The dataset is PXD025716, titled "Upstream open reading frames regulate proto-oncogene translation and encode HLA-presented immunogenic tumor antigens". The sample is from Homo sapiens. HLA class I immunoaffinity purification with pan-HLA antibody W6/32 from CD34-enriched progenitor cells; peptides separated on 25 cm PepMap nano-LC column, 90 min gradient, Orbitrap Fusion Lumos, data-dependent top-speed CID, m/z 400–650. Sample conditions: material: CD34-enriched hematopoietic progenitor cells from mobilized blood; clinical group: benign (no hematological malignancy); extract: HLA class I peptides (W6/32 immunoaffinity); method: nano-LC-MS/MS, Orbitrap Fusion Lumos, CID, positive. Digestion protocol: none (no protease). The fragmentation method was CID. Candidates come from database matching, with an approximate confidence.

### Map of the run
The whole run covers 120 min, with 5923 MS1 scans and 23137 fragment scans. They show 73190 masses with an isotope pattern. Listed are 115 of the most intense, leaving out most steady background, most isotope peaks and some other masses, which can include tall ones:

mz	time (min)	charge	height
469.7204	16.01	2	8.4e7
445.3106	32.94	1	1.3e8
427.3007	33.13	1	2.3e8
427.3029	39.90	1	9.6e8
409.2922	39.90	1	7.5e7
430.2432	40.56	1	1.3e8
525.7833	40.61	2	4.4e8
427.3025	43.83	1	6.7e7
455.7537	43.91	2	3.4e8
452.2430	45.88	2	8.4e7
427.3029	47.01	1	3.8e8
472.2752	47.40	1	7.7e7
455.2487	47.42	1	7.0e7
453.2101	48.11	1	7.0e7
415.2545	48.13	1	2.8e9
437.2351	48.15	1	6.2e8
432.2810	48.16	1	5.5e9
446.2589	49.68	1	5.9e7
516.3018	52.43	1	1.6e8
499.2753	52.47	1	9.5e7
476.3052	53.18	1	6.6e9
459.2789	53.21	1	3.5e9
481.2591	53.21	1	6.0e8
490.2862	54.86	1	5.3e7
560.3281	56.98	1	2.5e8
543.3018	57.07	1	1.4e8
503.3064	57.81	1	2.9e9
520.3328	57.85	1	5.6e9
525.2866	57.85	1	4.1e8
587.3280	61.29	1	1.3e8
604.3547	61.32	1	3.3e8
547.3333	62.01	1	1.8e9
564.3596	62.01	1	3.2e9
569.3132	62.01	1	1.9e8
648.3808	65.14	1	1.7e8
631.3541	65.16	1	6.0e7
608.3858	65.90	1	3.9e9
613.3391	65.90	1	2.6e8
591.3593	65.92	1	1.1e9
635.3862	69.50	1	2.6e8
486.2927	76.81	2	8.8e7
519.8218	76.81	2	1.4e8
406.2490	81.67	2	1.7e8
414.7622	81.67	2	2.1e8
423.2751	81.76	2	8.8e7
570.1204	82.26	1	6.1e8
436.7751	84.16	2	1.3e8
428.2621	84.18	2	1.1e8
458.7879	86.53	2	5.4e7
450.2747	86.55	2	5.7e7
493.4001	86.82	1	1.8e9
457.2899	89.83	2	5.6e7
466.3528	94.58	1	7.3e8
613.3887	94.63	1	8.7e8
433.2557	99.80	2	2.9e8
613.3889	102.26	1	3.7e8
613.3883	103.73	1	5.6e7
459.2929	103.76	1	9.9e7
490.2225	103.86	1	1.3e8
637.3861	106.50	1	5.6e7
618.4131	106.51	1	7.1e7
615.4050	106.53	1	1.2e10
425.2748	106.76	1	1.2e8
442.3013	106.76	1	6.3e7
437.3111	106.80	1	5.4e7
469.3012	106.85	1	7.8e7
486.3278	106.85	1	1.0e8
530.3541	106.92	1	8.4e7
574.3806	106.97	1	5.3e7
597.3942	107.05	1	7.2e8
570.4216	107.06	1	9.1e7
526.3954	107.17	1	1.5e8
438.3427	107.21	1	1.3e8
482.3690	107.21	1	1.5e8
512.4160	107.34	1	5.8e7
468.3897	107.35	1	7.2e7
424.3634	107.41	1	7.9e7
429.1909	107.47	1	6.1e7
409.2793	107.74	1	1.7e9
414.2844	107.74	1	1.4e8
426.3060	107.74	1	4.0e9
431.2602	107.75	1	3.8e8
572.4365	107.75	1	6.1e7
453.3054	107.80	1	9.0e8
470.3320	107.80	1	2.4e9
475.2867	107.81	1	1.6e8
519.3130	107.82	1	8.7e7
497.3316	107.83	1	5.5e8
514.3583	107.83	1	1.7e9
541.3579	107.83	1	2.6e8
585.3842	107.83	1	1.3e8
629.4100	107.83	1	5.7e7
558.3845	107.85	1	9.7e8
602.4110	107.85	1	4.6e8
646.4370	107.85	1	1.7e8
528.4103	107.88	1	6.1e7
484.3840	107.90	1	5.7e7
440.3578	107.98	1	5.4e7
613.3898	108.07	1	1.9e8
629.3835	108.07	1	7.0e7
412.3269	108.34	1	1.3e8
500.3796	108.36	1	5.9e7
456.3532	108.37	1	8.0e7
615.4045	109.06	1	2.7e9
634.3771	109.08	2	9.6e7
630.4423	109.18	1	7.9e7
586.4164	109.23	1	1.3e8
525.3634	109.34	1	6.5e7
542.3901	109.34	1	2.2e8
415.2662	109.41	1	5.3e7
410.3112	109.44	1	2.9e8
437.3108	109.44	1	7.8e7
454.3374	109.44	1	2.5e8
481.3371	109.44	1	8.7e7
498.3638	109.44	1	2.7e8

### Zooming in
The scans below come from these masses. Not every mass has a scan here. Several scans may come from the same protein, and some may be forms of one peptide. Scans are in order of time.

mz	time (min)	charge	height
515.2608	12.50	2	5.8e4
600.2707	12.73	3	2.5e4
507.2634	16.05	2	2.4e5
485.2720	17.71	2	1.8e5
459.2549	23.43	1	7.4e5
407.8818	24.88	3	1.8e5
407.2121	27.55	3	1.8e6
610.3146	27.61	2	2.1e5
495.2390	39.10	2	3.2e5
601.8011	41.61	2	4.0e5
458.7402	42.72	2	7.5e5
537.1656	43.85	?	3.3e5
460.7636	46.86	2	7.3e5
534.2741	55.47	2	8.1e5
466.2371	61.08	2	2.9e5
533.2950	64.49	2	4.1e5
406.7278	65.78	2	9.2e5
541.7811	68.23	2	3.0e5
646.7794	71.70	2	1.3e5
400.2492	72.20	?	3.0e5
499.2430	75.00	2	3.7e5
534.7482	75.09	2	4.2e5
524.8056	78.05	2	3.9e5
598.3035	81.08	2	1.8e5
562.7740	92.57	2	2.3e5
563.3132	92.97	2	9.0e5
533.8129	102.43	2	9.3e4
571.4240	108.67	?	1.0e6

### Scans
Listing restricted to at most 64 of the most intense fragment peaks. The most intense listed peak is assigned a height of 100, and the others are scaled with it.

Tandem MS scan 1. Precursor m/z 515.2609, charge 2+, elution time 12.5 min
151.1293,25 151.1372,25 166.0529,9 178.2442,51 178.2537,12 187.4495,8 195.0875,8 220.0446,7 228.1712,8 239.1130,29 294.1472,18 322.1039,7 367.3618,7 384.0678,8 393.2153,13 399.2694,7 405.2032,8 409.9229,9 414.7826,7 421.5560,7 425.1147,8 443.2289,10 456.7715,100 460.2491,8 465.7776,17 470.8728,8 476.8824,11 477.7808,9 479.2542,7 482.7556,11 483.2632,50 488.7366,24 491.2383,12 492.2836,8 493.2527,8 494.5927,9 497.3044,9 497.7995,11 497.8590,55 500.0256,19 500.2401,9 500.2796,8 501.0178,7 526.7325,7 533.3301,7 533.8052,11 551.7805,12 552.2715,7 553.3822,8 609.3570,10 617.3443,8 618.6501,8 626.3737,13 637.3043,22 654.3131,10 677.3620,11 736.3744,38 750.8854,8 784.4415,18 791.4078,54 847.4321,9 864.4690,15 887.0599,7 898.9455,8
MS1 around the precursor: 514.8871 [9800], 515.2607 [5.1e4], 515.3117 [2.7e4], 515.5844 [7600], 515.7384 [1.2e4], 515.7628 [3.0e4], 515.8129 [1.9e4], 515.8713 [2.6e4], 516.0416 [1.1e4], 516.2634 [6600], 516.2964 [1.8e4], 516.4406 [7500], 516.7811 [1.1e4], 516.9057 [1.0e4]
Annotation: 166.0529 [y1] | 239.1130 [b2] | 294.1472 [y2] | 393.2153 [y3] | 483.2632 [p-CH4SO++] | 492.2836 [y4] | 637.3043 [b6] | 677.3620 [y6] | 736.3744 [b7] | 791.4078 [y7] | 847.4321 [b8-NH3] | 864.4690 [b8]
Best hit: THNNAVVKM[Oxidation] [confident]

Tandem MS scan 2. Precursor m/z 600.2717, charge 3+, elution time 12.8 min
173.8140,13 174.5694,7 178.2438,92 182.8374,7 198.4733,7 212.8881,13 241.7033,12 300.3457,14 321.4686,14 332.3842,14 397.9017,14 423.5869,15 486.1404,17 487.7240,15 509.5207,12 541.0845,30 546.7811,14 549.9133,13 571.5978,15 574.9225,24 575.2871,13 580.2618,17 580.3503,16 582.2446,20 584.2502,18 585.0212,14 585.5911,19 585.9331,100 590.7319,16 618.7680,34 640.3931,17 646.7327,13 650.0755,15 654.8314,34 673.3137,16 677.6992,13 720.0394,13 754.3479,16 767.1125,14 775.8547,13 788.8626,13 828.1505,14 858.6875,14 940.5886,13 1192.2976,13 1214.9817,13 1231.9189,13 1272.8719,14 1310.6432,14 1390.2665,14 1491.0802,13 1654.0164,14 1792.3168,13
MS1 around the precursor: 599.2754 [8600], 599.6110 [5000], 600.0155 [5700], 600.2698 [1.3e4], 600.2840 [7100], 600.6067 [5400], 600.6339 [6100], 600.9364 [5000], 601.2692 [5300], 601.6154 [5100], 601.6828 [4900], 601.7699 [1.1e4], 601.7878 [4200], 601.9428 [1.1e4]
Annotation: none made
Best hit: not identified

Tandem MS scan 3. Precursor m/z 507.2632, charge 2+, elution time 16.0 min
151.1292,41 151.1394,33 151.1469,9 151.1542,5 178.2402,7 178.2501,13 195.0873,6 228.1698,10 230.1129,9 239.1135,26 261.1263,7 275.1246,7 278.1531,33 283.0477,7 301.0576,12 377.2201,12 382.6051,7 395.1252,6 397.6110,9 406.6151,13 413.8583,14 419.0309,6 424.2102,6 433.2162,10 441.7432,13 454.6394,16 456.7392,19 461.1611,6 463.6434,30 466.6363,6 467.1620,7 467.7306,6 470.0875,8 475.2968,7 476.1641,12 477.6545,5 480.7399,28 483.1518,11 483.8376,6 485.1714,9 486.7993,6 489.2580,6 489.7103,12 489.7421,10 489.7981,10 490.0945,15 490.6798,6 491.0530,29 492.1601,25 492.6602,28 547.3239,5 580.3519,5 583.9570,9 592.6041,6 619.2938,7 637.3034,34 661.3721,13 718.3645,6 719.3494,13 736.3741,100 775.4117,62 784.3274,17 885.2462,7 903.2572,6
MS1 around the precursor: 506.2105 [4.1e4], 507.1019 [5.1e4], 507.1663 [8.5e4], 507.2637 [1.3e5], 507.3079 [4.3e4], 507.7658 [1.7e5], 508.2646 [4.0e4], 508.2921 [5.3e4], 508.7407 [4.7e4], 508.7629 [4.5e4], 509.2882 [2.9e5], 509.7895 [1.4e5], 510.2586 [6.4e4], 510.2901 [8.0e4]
Relative to scan 1, this peptide measures about 16.00 Da lighter. The peaks in common include scan 1's b2, b6 and b7. Shifted by that mass: scan 1's y2 to 278.1531, y3 to 377.2201, y6 to 661.3721, y7 to 775.4117.
Annotation: 239.1135 [b2] | 261.1263 [y2-NH3] | 278.1531 [y2] | 377.2201 [y3] | 456.7392 [y8++] | 547.3239 [y5] | 619.2938 [b6-H2O] | 637.3034 [b6] | 661.3721 [y6] | 718.3645 [b7-H2O] | 719.3494 [b7-NH3] | 736.3741 [b7] | 775.4117 [y7]
Best hit: THNNAVVKM [confident]

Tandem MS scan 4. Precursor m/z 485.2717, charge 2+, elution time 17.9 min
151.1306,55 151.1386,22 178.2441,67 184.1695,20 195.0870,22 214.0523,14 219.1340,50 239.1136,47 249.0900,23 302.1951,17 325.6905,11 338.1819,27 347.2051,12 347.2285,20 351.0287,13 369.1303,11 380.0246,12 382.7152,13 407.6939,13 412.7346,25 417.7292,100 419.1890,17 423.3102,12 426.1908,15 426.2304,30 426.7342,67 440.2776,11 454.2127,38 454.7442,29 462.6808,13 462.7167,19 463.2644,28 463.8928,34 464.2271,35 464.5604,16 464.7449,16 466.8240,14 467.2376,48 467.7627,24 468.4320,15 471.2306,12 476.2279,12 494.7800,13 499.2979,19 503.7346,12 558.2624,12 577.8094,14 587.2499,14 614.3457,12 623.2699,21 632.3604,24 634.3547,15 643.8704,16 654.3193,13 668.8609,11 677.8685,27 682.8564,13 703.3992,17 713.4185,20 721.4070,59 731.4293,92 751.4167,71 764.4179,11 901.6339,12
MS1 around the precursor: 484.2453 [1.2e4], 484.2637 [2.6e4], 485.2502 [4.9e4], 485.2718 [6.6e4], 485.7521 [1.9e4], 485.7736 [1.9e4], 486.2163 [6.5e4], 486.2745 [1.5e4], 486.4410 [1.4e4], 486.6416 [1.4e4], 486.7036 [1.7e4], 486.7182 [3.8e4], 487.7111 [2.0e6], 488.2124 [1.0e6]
Annotation: 219.1340 [y2] | 239.1136 [b2] | 338.1819 [b3] | 417.7292 [b8-H2O++] | 426.2304 [y8-NH3++] | 426.7342 [b8++] | 614.3457 [y6-H2O] | 632.3604 [y6] | 713.4185 [y7-H2O] | 731.4293 [y7] | 751.4167 [b7]
Best hit: THVKDVATV [confident]

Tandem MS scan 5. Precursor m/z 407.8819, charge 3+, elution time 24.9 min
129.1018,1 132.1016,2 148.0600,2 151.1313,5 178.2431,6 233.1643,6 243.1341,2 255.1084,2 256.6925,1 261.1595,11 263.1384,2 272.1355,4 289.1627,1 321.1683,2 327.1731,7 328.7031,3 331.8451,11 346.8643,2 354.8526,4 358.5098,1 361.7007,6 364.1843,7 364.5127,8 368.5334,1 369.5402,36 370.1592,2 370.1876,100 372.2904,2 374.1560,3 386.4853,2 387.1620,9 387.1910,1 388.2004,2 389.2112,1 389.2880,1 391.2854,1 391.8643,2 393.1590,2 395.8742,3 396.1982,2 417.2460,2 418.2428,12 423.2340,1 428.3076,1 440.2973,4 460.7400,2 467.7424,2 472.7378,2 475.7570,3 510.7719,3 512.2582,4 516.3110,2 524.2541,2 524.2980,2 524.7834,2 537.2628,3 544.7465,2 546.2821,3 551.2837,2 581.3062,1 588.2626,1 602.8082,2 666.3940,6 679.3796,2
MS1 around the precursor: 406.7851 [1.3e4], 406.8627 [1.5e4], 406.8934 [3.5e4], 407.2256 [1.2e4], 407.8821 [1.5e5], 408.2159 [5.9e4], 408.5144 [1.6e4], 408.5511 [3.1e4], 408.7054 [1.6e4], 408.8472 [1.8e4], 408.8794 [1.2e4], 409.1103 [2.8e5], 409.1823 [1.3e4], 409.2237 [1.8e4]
Annotation: 132.1016 [y1] | 243.1341 [y2-H2O] | 255.1084 [b2-NH3] | 272.1355 [b2] | 369.5402 [y8+++] | 387.1620 [b3] | 417.2460 [y3] | 418.2428 [y6++] | 472.7378 [b7-NH3++] | 475.7570 [y7++] | 516.3110 [y4] | 537.2628 [b8-NH3++] | 679.3796 [y5]
Best hit: DRDRYVREL [probable]

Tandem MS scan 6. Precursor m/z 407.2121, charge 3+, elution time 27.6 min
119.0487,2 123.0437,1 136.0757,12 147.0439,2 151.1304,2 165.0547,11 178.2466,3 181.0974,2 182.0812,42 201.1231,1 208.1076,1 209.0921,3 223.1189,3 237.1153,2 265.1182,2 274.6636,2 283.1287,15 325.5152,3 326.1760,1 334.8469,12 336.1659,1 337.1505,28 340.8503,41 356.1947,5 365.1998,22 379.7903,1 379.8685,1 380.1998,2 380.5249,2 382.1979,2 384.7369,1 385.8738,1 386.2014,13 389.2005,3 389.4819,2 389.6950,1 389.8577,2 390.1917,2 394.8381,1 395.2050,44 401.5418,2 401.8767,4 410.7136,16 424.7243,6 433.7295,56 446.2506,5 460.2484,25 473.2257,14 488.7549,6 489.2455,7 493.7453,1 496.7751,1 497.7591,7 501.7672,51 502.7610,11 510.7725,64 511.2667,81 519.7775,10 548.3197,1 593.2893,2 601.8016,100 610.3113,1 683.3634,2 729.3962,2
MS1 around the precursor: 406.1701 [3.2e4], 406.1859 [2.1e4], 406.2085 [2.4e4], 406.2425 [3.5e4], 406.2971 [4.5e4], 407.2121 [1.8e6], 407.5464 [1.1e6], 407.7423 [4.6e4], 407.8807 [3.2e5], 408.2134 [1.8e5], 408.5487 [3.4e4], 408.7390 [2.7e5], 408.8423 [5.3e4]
Annotation: 136.0757 [imm Y] | 182.0812 [y1] | 201.1231 [internal-VT] | 208.1076 [b2-H2O] | 209.0921 [b2-NH3] | 237.1153 [b4-H2O++] | 265.1182 [y2-H2O] | 283.1287 [y2] | 336.1659 [b3-H2O] | 337.1505 [b3-NH3] | 356.1947 [y6-H2O++] | 365.1998 [y6++] | 382.1979 [y3] | 410.7136 [b7-H2O++] | 424.7243 [y7-H2O++] | 433.7295 [y7++] | 460.2484 [b8-H2O++] | 473.2257 [b4-H2O] | 488.7549 [y8-H2O++] | 489.2455 [y8-NH3++] | 497.7591 [y8++] | 510.7725 [b9-H2O++] | 511.2667 [b9-NH3++] | 519.7775 [b9++] | 548.3197 [internal-PLHVT] | 610.3113 [p++] | 683.3634 [b6-H2O] | 729.3962 [y6]
Best hit: QPQHPLHVTY [confident]

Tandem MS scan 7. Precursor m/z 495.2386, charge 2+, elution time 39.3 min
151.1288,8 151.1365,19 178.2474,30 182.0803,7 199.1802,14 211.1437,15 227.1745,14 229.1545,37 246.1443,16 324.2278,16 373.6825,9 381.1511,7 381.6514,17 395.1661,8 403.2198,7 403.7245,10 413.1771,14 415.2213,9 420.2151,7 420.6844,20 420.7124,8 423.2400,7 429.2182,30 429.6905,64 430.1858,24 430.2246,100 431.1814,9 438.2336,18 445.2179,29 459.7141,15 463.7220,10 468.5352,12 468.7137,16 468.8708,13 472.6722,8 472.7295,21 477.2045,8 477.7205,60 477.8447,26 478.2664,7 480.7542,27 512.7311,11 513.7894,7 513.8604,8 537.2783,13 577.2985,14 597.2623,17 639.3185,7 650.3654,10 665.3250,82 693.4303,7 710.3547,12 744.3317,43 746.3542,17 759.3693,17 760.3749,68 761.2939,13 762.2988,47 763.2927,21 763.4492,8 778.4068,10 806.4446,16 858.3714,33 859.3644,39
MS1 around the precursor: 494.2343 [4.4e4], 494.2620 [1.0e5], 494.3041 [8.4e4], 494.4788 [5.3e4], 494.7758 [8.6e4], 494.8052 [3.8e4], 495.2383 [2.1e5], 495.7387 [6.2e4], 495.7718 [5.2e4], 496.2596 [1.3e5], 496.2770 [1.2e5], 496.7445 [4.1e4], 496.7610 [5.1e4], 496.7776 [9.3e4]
Annotation: 246.1443 [y2] | 395.1661 [b4-H2O] | 413.1771 [b4] | 420.6844 [b8-H2O++] | 429.6905 [b8++] | 577.2985 [y5] | 597.2623 [b6] | 744.3317 [b7] | 858.3714 [b8]
Best hit: THSSPSFNL [confident]

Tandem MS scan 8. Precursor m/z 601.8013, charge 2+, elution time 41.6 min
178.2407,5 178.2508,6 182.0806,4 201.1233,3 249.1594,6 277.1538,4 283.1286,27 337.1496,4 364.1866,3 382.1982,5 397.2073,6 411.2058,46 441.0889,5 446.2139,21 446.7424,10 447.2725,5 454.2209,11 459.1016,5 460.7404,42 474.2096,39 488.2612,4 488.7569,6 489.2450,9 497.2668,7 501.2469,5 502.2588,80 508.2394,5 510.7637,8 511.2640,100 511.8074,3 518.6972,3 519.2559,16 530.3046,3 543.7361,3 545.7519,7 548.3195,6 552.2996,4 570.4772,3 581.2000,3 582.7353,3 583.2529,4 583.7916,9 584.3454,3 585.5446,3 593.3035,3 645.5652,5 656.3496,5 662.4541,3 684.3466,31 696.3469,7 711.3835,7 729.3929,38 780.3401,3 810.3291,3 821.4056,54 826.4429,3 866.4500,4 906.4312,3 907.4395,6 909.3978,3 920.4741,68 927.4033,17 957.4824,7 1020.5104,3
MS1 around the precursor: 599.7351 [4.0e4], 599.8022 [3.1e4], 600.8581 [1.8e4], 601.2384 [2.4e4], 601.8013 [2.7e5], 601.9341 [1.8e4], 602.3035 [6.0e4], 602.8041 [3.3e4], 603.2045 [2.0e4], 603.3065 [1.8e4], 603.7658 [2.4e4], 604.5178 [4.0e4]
Against scan 6, the neutral mass is about 17.03 Da lighter. Recurring here: scan 6's y1, y2, y3 and y6. Shifted by that mass, divided by the ion's charge: scan 6's b9++ to 511.2640.
Annotation: 182.0806 [y1] | 201.1233 [internal-VT] | 283.1286 [y2] | 337.1496 [b3] | 364.1866 [y3-H2O] | 382.1982 [y3] | 411.2058 [b7++] | 446.2139 [a4] | 447.2725 [internal-PLHV] | 460.7404 [b8++] | 474.2096 [b4] | 488.7569 [y8-H2O++] | 489.2450 [y8-NH3++] | 501.2469 [y4-H2O] | 502.2588 [b9-H2O++] | 511.2640 [b9++] | 519.2559 [y4] | 548.3195 [internal-PLHVT] | 656.3496 [a6] | 684.3466 [b6] | 711.3835 [y6-H2O] | 729.3929 [y6] | 821.4056 [b7] | 866.4500 [y7] | 920.4741 [b8]
Best hit: [Gln->pyro-Glu]-QPQHPLHVTY [confident]

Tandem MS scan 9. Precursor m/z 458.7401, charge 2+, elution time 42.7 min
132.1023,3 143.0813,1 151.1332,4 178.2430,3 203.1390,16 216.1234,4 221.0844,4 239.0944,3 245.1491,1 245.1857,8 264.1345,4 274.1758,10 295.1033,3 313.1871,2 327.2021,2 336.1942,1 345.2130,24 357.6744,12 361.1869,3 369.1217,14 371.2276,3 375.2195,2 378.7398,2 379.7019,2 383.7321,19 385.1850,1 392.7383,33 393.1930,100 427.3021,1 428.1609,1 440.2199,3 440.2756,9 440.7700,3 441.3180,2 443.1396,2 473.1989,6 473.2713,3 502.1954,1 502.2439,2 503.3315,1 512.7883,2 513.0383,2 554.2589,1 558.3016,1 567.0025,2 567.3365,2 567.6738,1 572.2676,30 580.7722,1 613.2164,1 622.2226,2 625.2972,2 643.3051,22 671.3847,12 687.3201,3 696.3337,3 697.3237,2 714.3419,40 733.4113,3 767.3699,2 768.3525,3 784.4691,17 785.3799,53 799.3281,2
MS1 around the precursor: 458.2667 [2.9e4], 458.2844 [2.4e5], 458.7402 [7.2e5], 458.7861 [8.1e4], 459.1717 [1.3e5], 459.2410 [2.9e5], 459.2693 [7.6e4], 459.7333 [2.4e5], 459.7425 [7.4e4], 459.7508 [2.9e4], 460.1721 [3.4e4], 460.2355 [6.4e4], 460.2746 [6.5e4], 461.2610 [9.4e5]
Annotation: 132.1023 [y1] | 143.0813 [internal-AA] | 203.1390 [y2] | 274.1758 [y3] | 313.1871 [internal-VAAA] | 327.2021 [y4-H2O] | 345.2130 [y4] | 473.1989 [b4] | 554.2589 [b5-H2O] | 572.2676 [b5] | 625.2972 [b6-H2O] | 643.3051 [b6] | 696.3337 [b7-H2O] | 714.3419 [b7] | 767.3699 [b8-H2O] | 768.3525 [b8-NH3] | 785.3799 [b8]
Best hit: TQNEVAAAL [confident]

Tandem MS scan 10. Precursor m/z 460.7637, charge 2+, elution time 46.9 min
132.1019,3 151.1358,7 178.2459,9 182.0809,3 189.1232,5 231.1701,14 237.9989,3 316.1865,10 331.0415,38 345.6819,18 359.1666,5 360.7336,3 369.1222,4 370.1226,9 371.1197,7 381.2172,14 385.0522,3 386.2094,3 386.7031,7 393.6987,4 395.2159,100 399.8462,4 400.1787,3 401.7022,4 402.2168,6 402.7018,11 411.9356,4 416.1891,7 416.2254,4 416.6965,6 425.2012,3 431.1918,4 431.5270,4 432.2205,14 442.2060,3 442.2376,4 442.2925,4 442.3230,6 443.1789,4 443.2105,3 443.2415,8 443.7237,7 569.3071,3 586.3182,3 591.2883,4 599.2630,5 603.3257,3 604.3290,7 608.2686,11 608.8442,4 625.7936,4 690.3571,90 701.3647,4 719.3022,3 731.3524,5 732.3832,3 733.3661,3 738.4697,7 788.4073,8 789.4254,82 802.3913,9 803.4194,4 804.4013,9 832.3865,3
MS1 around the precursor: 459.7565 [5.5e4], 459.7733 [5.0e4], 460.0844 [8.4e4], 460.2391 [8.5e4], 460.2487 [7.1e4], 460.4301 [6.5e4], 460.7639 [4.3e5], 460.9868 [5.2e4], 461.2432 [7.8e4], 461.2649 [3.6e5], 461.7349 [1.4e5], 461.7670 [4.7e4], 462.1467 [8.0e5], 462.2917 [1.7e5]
Annotation: 132.1019 [y1] | 231.1701 [y2] | 345.6819 [b6++] | 386.2094 [b7-H2O++] | 386.7031 [b7-NH3++] | 395.2159 [b7++] | 591.2883 [b5] | 690.3571 [b6] | 789.4254 [b7]
Best hit: PHLENVVL [probable]

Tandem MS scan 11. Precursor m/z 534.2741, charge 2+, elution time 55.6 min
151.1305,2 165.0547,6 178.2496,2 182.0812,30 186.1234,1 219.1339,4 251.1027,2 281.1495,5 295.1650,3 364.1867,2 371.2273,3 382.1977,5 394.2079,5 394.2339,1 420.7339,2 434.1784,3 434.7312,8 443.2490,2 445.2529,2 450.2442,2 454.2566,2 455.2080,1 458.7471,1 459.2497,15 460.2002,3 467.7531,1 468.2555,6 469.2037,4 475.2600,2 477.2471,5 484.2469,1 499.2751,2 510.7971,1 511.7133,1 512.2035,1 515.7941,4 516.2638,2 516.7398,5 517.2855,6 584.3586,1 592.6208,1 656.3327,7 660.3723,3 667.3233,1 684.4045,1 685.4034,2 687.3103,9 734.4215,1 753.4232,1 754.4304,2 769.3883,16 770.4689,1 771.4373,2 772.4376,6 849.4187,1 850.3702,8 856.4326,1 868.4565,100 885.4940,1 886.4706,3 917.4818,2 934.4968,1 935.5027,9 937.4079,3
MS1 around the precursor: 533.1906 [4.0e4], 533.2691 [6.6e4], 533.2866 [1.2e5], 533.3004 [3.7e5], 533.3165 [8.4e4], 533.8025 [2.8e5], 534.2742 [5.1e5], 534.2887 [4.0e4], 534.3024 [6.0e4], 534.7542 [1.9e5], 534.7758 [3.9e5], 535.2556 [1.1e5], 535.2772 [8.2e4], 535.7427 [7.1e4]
Annotation: 182.0812 [y1] | 186.1234 [internal-GK] | 281.1495 [y2] | 394.2079 [b7++] | 394.2339 [y3] | 434.7312 [b8-H2O++] | 475.2600 [internal-FDLV] | 656.3327 [y5] | 769.3883 [b7-H2O] | 868.4565 [b8-H2O] | 886.4706 [b8]
Best hit: EPGKFDLVY [confident]
Probable co-eluting peptide: RLLEATSYL [z=2] - 295.1650 [y2] | 382.1977 [y3] | 684.4045 [b6] | 771.4373 [b7] | 934.4968 [b8]

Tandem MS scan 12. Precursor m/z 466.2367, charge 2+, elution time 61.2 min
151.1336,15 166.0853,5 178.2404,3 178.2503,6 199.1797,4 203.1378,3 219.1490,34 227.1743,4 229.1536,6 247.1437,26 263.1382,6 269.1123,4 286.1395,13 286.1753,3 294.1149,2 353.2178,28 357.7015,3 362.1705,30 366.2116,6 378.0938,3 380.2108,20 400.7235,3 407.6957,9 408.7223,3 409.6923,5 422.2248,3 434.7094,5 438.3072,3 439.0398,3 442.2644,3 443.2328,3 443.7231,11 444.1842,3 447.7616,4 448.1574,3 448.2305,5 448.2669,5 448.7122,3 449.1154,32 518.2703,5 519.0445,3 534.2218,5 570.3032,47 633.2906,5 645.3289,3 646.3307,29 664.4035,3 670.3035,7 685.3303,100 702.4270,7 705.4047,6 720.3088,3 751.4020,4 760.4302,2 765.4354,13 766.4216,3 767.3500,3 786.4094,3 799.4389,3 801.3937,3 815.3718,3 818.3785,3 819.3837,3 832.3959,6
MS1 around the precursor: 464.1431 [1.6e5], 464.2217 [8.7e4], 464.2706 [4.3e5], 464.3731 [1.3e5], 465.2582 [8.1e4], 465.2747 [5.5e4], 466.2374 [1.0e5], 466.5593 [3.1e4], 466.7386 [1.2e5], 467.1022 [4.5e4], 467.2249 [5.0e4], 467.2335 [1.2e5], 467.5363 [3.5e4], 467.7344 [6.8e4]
Annotation: 166.0853 [y1] | 219.1490 [a2] | 247.1437 [b2] | 362.1705 [b3] | 407.6957 [y7-H2O++] | 570.3032 [y5] | 685.3303 [y6] | 832.3959 [y7]
Best hit: VFDPIGHF [probable]

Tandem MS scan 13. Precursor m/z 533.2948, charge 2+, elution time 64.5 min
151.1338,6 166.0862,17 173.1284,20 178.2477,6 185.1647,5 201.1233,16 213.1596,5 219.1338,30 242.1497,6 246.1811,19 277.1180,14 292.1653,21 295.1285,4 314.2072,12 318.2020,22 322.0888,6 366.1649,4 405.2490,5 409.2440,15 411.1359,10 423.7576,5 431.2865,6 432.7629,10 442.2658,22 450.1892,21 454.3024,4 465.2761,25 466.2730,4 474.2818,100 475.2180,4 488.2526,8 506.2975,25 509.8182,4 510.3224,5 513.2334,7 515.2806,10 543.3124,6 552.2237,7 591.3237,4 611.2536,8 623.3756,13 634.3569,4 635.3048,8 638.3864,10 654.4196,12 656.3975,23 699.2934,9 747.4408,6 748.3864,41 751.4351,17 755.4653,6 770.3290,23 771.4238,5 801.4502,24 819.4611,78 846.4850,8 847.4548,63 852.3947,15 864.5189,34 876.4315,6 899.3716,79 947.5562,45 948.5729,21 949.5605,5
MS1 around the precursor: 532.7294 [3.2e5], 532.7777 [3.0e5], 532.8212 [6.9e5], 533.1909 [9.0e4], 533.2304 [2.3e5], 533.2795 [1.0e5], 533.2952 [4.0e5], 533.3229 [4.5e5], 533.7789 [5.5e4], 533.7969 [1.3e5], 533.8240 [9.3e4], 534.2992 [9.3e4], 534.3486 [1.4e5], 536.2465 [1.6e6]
Annotation: 201.1233 [y2-H2O] | 219.1338 [y2] | 318.2020 [y3] | 431.2865 [y4] | 635.3048 [b5] | 748.3864 [b6] | 771.4238 [y7-H2O] | 847.4548 [b7]
Best hit: YIEQTLVTV [likely]
Probable co-eluting peptide: SLLQTLYKV [z=2] - 246.1811 [y2] | 314.2072 [b3] | 409.2440 [y3] | 442.2658 [b4] | 543.3124 [b5] | 623.3756 [y5] | 656.3975 [b6] | 751.4351 [y6] | 819.4611 [b7] | 864.5189 [y7] | 947.5562 [b8]

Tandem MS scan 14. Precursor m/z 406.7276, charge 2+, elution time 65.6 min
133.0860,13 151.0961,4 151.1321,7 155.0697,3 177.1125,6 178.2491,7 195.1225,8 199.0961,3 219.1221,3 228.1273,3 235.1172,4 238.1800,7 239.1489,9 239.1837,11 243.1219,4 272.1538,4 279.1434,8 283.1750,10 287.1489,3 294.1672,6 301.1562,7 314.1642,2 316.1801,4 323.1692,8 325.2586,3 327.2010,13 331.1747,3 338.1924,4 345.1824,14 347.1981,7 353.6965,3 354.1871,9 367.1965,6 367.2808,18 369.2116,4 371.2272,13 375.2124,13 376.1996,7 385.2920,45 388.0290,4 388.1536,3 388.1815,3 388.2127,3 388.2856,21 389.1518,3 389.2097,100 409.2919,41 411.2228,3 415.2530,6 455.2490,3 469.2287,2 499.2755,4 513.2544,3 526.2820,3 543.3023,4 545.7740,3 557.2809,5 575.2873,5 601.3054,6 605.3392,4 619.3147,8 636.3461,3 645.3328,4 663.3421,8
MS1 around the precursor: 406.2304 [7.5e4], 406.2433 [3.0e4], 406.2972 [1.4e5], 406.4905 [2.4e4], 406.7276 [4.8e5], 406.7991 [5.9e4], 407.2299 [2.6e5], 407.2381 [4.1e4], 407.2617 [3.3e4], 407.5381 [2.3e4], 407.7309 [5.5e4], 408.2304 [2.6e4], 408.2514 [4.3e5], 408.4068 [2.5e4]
Annotation: none made
Best hit: unknown

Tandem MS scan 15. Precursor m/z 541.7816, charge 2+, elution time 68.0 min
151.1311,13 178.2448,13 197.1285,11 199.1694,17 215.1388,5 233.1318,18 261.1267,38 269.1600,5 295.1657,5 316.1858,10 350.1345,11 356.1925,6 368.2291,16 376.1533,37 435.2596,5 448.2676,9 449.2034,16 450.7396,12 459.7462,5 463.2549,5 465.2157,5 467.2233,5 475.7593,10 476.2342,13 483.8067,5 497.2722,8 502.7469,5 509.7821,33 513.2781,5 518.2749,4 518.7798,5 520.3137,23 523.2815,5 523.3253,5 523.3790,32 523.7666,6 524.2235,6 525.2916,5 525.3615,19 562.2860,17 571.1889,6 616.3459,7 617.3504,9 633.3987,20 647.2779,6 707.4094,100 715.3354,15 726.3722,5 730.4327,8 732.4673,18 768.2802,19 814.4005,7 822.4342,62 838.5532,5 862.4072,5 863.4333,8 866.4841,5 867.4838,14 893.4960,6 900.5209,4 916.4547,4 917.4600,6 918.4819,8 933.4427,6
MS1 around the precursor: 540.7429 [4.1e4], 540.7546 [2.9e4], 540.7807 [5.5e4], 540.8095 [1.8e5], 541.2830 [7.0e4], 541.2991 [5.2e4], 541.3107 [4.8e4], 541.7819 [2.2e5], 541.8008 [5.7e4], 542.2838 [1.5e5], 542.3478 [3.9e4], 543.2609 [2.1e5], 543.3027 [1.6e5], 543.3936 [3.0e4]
Annotation: 197.1285 [b2-CH4SO] | 233.1318 [a2] | 261.1267 [b2] | 269.1600 [y2] | 368.2291 [y3] | 376.1533 [b3] | 467.2233 [b8-H2O++] | 476.2342 [b8++] | 497.2722 [y4] | 509.7821 [p-CH4SO++] | 707.4094 [y6] | 715.3354 [b6] | 814.4005 [b7] | 822.4342 [y7] | 933.4427 [b8-H2O]
Best hit: M[Oxidation]LDPLEVHL [confident]

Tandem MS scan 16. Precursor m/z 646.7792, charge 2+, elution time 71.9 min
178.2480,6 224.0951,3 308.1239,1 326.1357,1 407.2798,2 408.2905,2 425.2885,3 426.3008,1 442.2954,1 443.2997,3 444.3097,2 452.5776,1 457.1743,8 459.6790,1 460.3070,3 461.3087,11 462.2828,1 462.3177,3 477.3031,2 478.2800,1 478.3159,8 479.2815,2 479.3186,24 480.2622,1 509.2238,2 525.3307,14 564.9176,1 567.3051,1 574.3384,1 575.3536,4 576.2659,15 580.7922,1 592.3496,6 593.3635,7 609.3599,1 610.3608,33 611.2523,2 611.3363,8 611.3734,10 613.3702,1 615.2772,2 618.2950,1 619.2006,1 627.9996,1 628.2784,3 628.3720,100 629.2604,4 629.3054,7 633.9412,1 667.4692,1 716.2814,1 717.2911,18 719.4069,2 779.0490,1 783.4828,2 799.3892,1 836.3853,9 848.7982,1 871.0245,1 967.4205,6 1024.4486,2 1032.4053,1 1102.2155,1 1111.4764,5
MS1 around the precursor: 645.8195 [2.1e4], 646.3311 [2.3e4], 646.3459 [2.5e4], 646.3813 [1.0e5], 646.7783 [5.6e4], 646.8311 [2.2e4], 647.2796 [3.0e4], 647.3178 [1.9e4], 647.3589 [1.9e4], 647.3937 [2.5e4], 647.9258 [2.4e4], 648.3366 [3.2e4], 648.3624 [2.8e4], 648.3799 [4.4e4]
Annotation: 308.1239 [y3-H2O] | 326.1357 [y3] | 457.1743 [y4] | 576.2659 [b5] | 717.2911 [y6] | 836.3853 [b7] | 967.4205 [b8] | 1024.4486 [b9] | 1111.4764 [b10]
Best hit: YPSDLPYMGSY [confident]

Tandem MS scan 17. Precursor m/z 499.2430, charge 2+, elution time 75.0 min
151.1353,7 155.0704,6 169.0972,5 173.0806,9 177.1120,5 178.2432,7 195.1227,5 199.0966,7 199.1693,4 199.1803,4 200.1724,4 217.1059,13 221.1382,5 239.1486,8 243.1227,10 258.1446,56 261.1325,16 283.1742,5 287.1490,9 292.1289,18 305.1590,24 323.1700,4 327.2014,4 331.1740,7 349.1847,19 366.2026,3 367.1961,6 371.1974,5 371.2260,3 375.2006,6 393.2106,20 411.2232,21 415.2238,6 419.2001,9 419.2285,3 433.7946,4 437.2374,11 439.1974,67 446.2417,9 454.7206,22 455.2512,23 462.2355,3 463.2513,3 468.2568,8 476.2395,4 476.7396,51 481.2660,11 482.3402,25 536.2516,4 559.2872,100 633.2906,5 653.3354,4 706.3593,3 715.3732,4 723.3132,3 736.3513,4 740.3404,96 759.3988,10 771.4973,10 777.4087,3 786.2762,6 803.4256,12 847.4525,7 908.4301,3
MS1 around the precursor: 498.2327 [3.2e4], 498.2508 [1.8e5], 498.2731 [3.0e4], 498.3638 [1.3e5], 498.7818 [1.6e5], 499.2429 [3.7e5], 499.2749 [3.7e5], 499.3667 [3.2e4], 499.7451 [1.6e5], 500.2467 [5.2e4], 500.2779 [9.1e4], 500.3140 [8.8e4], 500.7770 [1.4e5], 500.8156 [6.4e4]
Annotation: 169.0972 [internal-PA] | 258.1446 [y3] | 292.1289 [b2] | 439.1974 [b3] | 462.2355 [y5] | 536.2516 [b4] | 559.2872 [y6] | 706.3593 [y7] | 723.3132 [b6-NH3] | 740.3404 [b6] | 908.4301 [b8]
Best hit: YQFPGFPAA [confident]

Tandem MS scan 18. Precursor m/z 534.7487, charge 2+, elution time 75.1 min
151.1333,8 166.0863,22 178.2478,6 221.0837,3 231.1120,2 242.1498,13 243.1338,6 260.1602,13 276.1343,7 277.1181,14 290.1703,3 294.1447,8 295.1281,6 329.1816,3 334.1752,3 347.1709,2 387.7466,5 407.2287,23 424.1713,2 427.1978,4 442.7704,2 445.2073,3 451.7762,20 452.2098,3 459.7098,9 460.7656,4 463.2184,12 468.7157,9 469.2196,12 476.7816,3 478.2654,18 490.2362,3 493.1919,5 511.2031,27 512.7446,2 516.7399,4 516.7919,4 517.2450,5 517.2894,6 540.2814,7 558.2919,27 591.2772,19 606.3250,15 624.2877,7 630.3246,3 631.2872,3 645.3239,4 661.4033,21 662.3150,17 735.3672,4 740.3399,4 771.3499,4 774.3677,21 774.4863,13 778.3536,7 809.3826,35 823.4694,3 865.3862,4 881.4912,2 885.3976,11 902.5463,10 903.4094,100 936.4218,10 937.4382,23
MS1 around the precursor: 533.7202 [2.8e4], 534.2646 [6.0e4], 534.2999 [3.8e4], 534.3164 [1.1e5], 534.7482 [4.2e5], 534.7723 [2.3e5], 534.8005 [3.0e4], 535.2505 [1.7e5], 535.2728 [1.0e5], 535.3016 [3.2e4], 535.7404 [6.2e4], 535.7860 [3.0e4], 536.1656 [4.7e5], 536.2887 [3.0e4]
Annotation: 166.0863 [y1] | 277.1181 [y2-H2O] | 295.1281 [y2] | 424.1713 [y3] | 427.1978 [b4-H2O] | 445.2073 [b4] | 493.1919 [y4-H2O] | 511.2031 [y4] | 540.2814 [b5-H2O] | 558.2919 [b5] | 624.2877 [y5] | 645.3239 [b6] | 771.3499 [y6] | 774.3677 [b7] | 885.3976 [b8-H2O] | 903.4094 [b8]
Best hit: EPAFLSEEF [confident]

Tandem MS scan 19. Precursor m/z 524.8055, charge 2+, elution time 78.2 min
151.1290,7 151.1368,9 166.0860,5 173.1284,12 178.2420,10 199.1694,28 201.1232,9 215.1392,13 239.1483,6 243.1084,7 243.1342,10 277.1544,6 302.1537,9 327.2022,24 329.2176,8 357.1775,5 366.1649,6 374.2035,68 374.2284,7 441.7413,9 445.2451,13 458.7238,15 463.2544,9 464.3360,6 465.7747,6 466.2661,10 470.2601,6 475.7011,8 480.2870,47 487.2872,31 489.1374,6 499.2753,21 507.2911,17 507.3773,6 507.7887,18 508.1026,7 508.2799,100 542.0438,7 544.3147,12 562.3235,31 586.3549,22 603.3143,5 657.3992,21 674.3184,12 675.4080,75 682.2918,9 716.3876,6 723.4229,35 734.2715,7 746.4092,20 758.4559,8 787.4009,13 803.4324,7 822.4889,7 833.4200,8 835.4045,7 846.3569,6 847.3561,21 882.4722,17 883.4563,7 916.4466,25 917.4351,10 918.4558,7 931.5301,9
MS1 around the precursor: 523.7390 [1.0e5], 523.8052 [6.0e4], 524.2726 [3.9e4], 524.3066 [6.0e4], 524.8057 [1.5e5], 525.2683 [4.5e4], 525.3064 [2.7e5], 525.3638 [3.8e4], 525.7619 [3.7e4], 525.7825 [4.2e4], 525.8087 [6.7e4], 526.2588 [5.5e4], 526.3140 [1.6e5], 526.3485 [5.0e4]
Annotation: 243.1342 [y2-NH3] | 277.1544 [b2] | 327.2022 [internal-VLN] | 357.1775 [y3-NH3] | 374.2035 [y3] | 445.2451 [b4-H2O] | 463.2544 [b4] | 470.2601 [y4-NH3] | 487.2872 [y4] | 544.3147 [b5-H2O] | 562.3235 [b5] | 586.3549 [y5] | 657.3992 [b6-H2O] | 675.4080 [b6]
Best hit: YLSVVLNQL [confident]

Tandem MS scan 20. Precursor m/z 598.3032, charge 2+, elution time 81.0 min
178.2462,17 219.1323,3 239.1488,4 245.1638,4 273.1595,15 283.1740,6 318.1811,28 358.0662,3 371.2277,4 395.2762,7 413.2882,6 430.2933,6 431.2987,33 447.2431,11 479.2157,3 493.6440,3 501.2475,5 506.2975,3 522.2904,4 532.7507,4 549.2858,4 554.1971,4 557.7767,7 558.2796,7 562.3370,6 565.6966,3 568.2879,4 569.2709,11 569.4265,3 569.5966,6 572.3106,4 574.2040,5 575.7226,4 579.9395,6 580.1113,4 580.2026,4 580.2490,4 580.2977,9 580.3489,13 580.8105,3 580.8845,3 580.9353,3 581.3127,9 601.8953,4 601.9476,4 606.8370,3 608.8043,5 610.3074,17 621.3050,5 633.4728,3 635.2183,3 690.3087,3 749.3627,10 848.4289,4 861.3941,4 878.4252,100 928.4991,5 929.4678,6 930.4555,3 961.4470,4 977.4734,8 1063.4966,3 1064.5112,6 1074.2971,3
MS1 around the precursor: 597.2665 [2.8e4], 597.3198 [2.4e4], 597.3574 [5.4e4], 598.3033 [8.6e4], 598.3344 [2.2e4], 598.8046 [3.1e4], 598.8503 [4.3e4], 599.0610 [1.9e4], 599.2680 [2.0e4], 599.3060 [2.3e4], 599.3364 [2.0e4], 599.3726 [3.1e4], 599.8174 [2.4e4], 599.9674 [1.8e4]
Annotation: 219.1323 [y2] | 318.1811 [b3] | 447.2431 [y4] | 479.2157 [internal-YVES] | 568.2879 [b6-H2O] | 569.2709 [b6-NH3] | 610.3074 [y5] | 749.3627 [b7] | 848.4289 [b8] | 861.3941 [y8-NH3] | 878.4252 [y8] | 977.4734 [b9] | 1064.5112 [b10]
Best hit: GLFPGNYVESI [confident]

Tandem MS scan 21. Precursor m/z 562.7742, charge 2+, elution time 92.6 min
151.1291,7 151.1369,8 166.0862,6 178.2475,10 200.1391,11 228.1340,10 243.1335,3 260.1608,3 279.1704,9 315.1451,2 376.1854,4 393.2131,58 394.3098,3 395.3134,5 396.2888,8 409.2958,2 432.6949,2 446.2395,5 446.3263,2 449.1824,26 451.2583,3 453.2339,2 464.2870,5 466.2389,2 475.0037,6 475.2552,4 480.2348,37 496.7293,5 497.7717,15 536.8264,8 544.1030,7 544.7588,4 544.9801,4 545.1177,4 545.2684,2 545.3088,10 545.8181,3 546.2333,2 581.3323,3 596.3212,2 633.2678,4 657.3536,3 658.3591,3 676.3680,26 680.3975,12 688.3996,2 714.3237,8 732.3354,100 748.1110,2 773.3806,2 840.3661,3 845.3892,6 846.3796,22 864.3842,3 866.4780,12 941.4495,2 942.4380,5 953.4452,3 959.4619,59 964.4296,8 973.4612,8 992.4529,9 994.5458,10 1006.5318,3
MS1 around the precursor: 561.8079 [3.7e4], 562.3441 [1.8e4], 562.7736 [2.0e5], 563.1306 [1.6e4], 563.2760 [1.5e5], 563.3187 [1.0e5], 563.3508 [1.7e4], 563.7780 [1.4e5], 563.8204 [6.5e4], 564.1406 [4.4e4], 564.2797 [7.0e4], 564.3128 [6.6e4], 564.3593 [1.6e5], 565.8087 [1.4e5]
Annotation: 166.0862 [y1] | 200.1391 [internal-NL-CO] | 228.1340 [internal-NL] | 279.1704 [y2] | 376.1854 [y3-NH3] | 393.2131 [y3] | 449.1824 [b3] | 475.2552 [y4-NH3] | 546.2333 [b4] | 633.2678 [b5] | 658.3591 [y6-H2O] | 676.3680 [y6] | 714.3237 [b6-H2O] | 732.3354 [b6] | 773.3806 [y7-H2O] | 846.3796 [b7] | 941.4495 [b8-H2O] | 942.4380 [b8-NH3] | 959.4619 [b8]
Best hit: FWDPSVNLF [confident]

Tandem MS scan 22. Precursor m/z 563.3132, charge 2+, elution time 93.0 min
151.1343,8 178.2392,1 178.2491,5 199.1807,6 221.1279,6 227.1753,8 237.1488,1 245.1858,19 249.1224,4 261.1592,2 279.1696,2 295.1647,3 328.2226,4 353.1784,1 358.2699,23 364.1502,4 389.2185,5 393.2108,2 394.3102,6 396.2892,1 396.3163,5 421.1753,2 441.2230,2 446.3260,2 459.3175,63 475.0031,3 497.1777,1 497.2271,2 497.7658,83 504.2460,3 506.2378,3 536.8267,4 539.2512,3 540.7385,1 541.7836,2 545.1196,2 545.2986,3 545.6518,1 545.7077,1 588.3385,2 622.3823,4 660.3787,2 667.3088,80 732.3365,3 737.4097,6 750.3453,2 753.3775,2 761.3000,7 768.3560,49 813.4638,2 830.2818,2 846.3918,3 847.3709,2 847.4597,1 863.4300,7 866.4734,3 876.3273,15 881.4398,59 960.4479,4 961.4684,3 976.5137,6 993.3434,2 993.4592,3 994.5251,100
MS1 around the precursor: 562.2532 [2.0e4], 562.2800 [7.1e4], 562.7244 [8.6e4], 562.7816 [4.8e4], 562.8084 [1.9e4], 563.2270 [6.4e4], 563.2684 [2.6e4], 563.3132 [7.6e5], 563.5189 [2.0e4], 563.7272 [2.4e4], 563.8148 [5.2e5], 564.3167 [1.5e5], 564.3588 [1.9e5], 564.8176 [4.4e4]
Annotation: 227.1753 [y2-H2O] | 245.1858 [y2] | 261.1592 [b2] | 328.2226 [internal-TLL] | 358.2699 [y3] | 389.2185 [b3] | 459.3175 [y4] | 504.2460 [b4] | 622.3823 [y5] | 667.3088 [b5] | 737.4097 [y6] | 750.3453 [b6-H2O] | 768.3560 [b6] | 847.4597 [y7-H2O] | 863.4300 [b7-H2O] | 881.4398 [b7] | 976.5137 [b8-H2O] | 994.5251 [b8]
Best hit: FLQDYTLLI [confident]

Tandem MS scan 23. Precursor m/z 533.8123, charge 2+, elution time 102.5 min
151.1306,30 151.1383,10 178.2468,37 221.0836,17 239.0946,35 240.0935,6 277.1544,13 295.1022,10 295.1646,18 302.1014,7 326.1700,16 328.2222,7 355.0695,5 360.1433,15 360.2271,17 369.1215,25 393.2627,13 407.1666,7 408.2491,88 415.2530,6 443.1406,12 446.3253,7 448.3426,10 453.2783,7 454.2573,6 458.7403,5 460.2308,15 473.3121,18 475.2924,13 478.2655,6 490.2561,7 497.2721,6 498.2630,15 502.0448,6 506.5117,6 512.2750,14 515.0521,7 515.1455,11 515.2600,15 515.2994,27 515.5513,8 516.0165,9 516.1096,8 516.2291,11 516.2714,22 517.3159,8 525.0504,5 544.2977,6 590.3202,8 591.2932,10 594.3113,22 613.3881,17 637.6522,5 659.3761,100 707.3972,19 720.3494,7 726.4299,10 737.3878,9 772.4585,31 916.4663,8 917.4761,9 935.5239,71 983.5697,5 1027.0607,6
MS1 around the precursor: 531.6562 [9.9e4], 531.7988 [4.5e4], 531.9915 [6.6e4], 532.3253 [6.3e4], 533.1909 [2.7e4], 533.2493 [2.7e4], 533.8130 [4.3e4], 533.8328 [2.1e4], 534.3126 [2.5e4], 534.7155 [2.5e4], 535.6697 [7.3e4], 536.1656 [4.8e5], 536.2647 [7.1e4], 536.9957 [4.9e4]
Annotation: 277.1544 [y2-H2O] | 295.1646 [y2] | 360.2271 [b3] | 408.2491 [y3] | 473.3121 [b4] | 594.3113 [y5] | 659.3761 [b6] | 707.3972 [y6] | 772.4585 [b7] | 935.5239 [b8]
Best hit: VLFLGELYL [probable]; alternatively LVFDALIYI [unlikely]
More than one sequence is compatible with the scan.

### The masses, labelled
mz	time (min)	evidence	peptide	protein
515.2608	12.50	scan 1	THNNAVVKM[Oxidation]	HK1
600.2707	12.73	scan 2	unlabelled	-
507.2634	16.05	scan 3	THNNAVVKM	HK1
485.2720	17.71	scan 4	THVKDVATV	MAT2B
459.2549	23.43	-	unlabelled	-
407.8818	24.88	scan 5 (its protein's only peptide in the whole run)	DRDRYVREL	FUT11 (rests on one peptide)
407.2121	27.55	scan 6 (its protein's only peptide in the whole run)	QPQHPLHVTY	PEBP1 (rests on one peptide)
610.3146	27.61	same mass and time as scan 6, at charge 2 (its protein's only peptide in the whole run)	QPQHPLHVTY	PEBP1 (rests on one peptide)
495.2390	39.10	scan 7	THSSPSFNL	DENND4A
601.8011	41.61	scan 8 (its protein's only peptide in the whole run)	[Gln->pyro-Glu]-QPQHPLHVTY	PEBP1 (rests on one peptide)
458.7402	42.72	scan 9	TQNEVAAAL	AHCYL1
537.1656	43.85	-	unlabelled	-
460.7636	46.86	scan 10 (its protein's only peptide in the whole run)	PHLENVVL	ORC5 (rests on one peptide)
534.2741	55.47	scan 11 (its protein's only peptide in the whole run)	EPGKFDLVY	COIL (rests on one peptide)
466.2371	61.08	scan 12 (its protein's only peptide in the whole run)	VFDPIGHF	BRD4 (rests on one peptide)
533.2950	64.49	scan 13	YIEQTLVTV (uncertain)	YY1, if the peptide is right
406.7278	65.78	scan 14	unlabelled	-
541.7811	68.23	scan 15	M[Oxidation]LDPLEVHL	PRPF8
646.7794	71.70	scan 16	YPSDLPYMGSY	ERG
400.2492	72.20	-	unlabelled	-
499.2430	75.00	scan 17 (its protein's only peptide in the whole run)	YQFPGFPAA	MSI2 (rests on one peptide)
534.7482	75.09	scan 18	EPAFLSEEF	CPSF1
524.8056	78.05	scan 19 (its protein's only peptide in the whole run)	YLSVVLNQL	ALB (rests on one peptide)
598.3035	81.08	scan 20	GLFPGNYVESI	ABI2 (or a close relative)
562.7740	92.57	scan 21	FWDPSVNLF	KDM1A
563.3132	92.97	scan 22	FLQDYTLLI	UBA2
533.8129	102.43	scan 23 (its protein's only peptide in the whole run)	VLFLGELYL	PAIP1 (rests on one peptide)
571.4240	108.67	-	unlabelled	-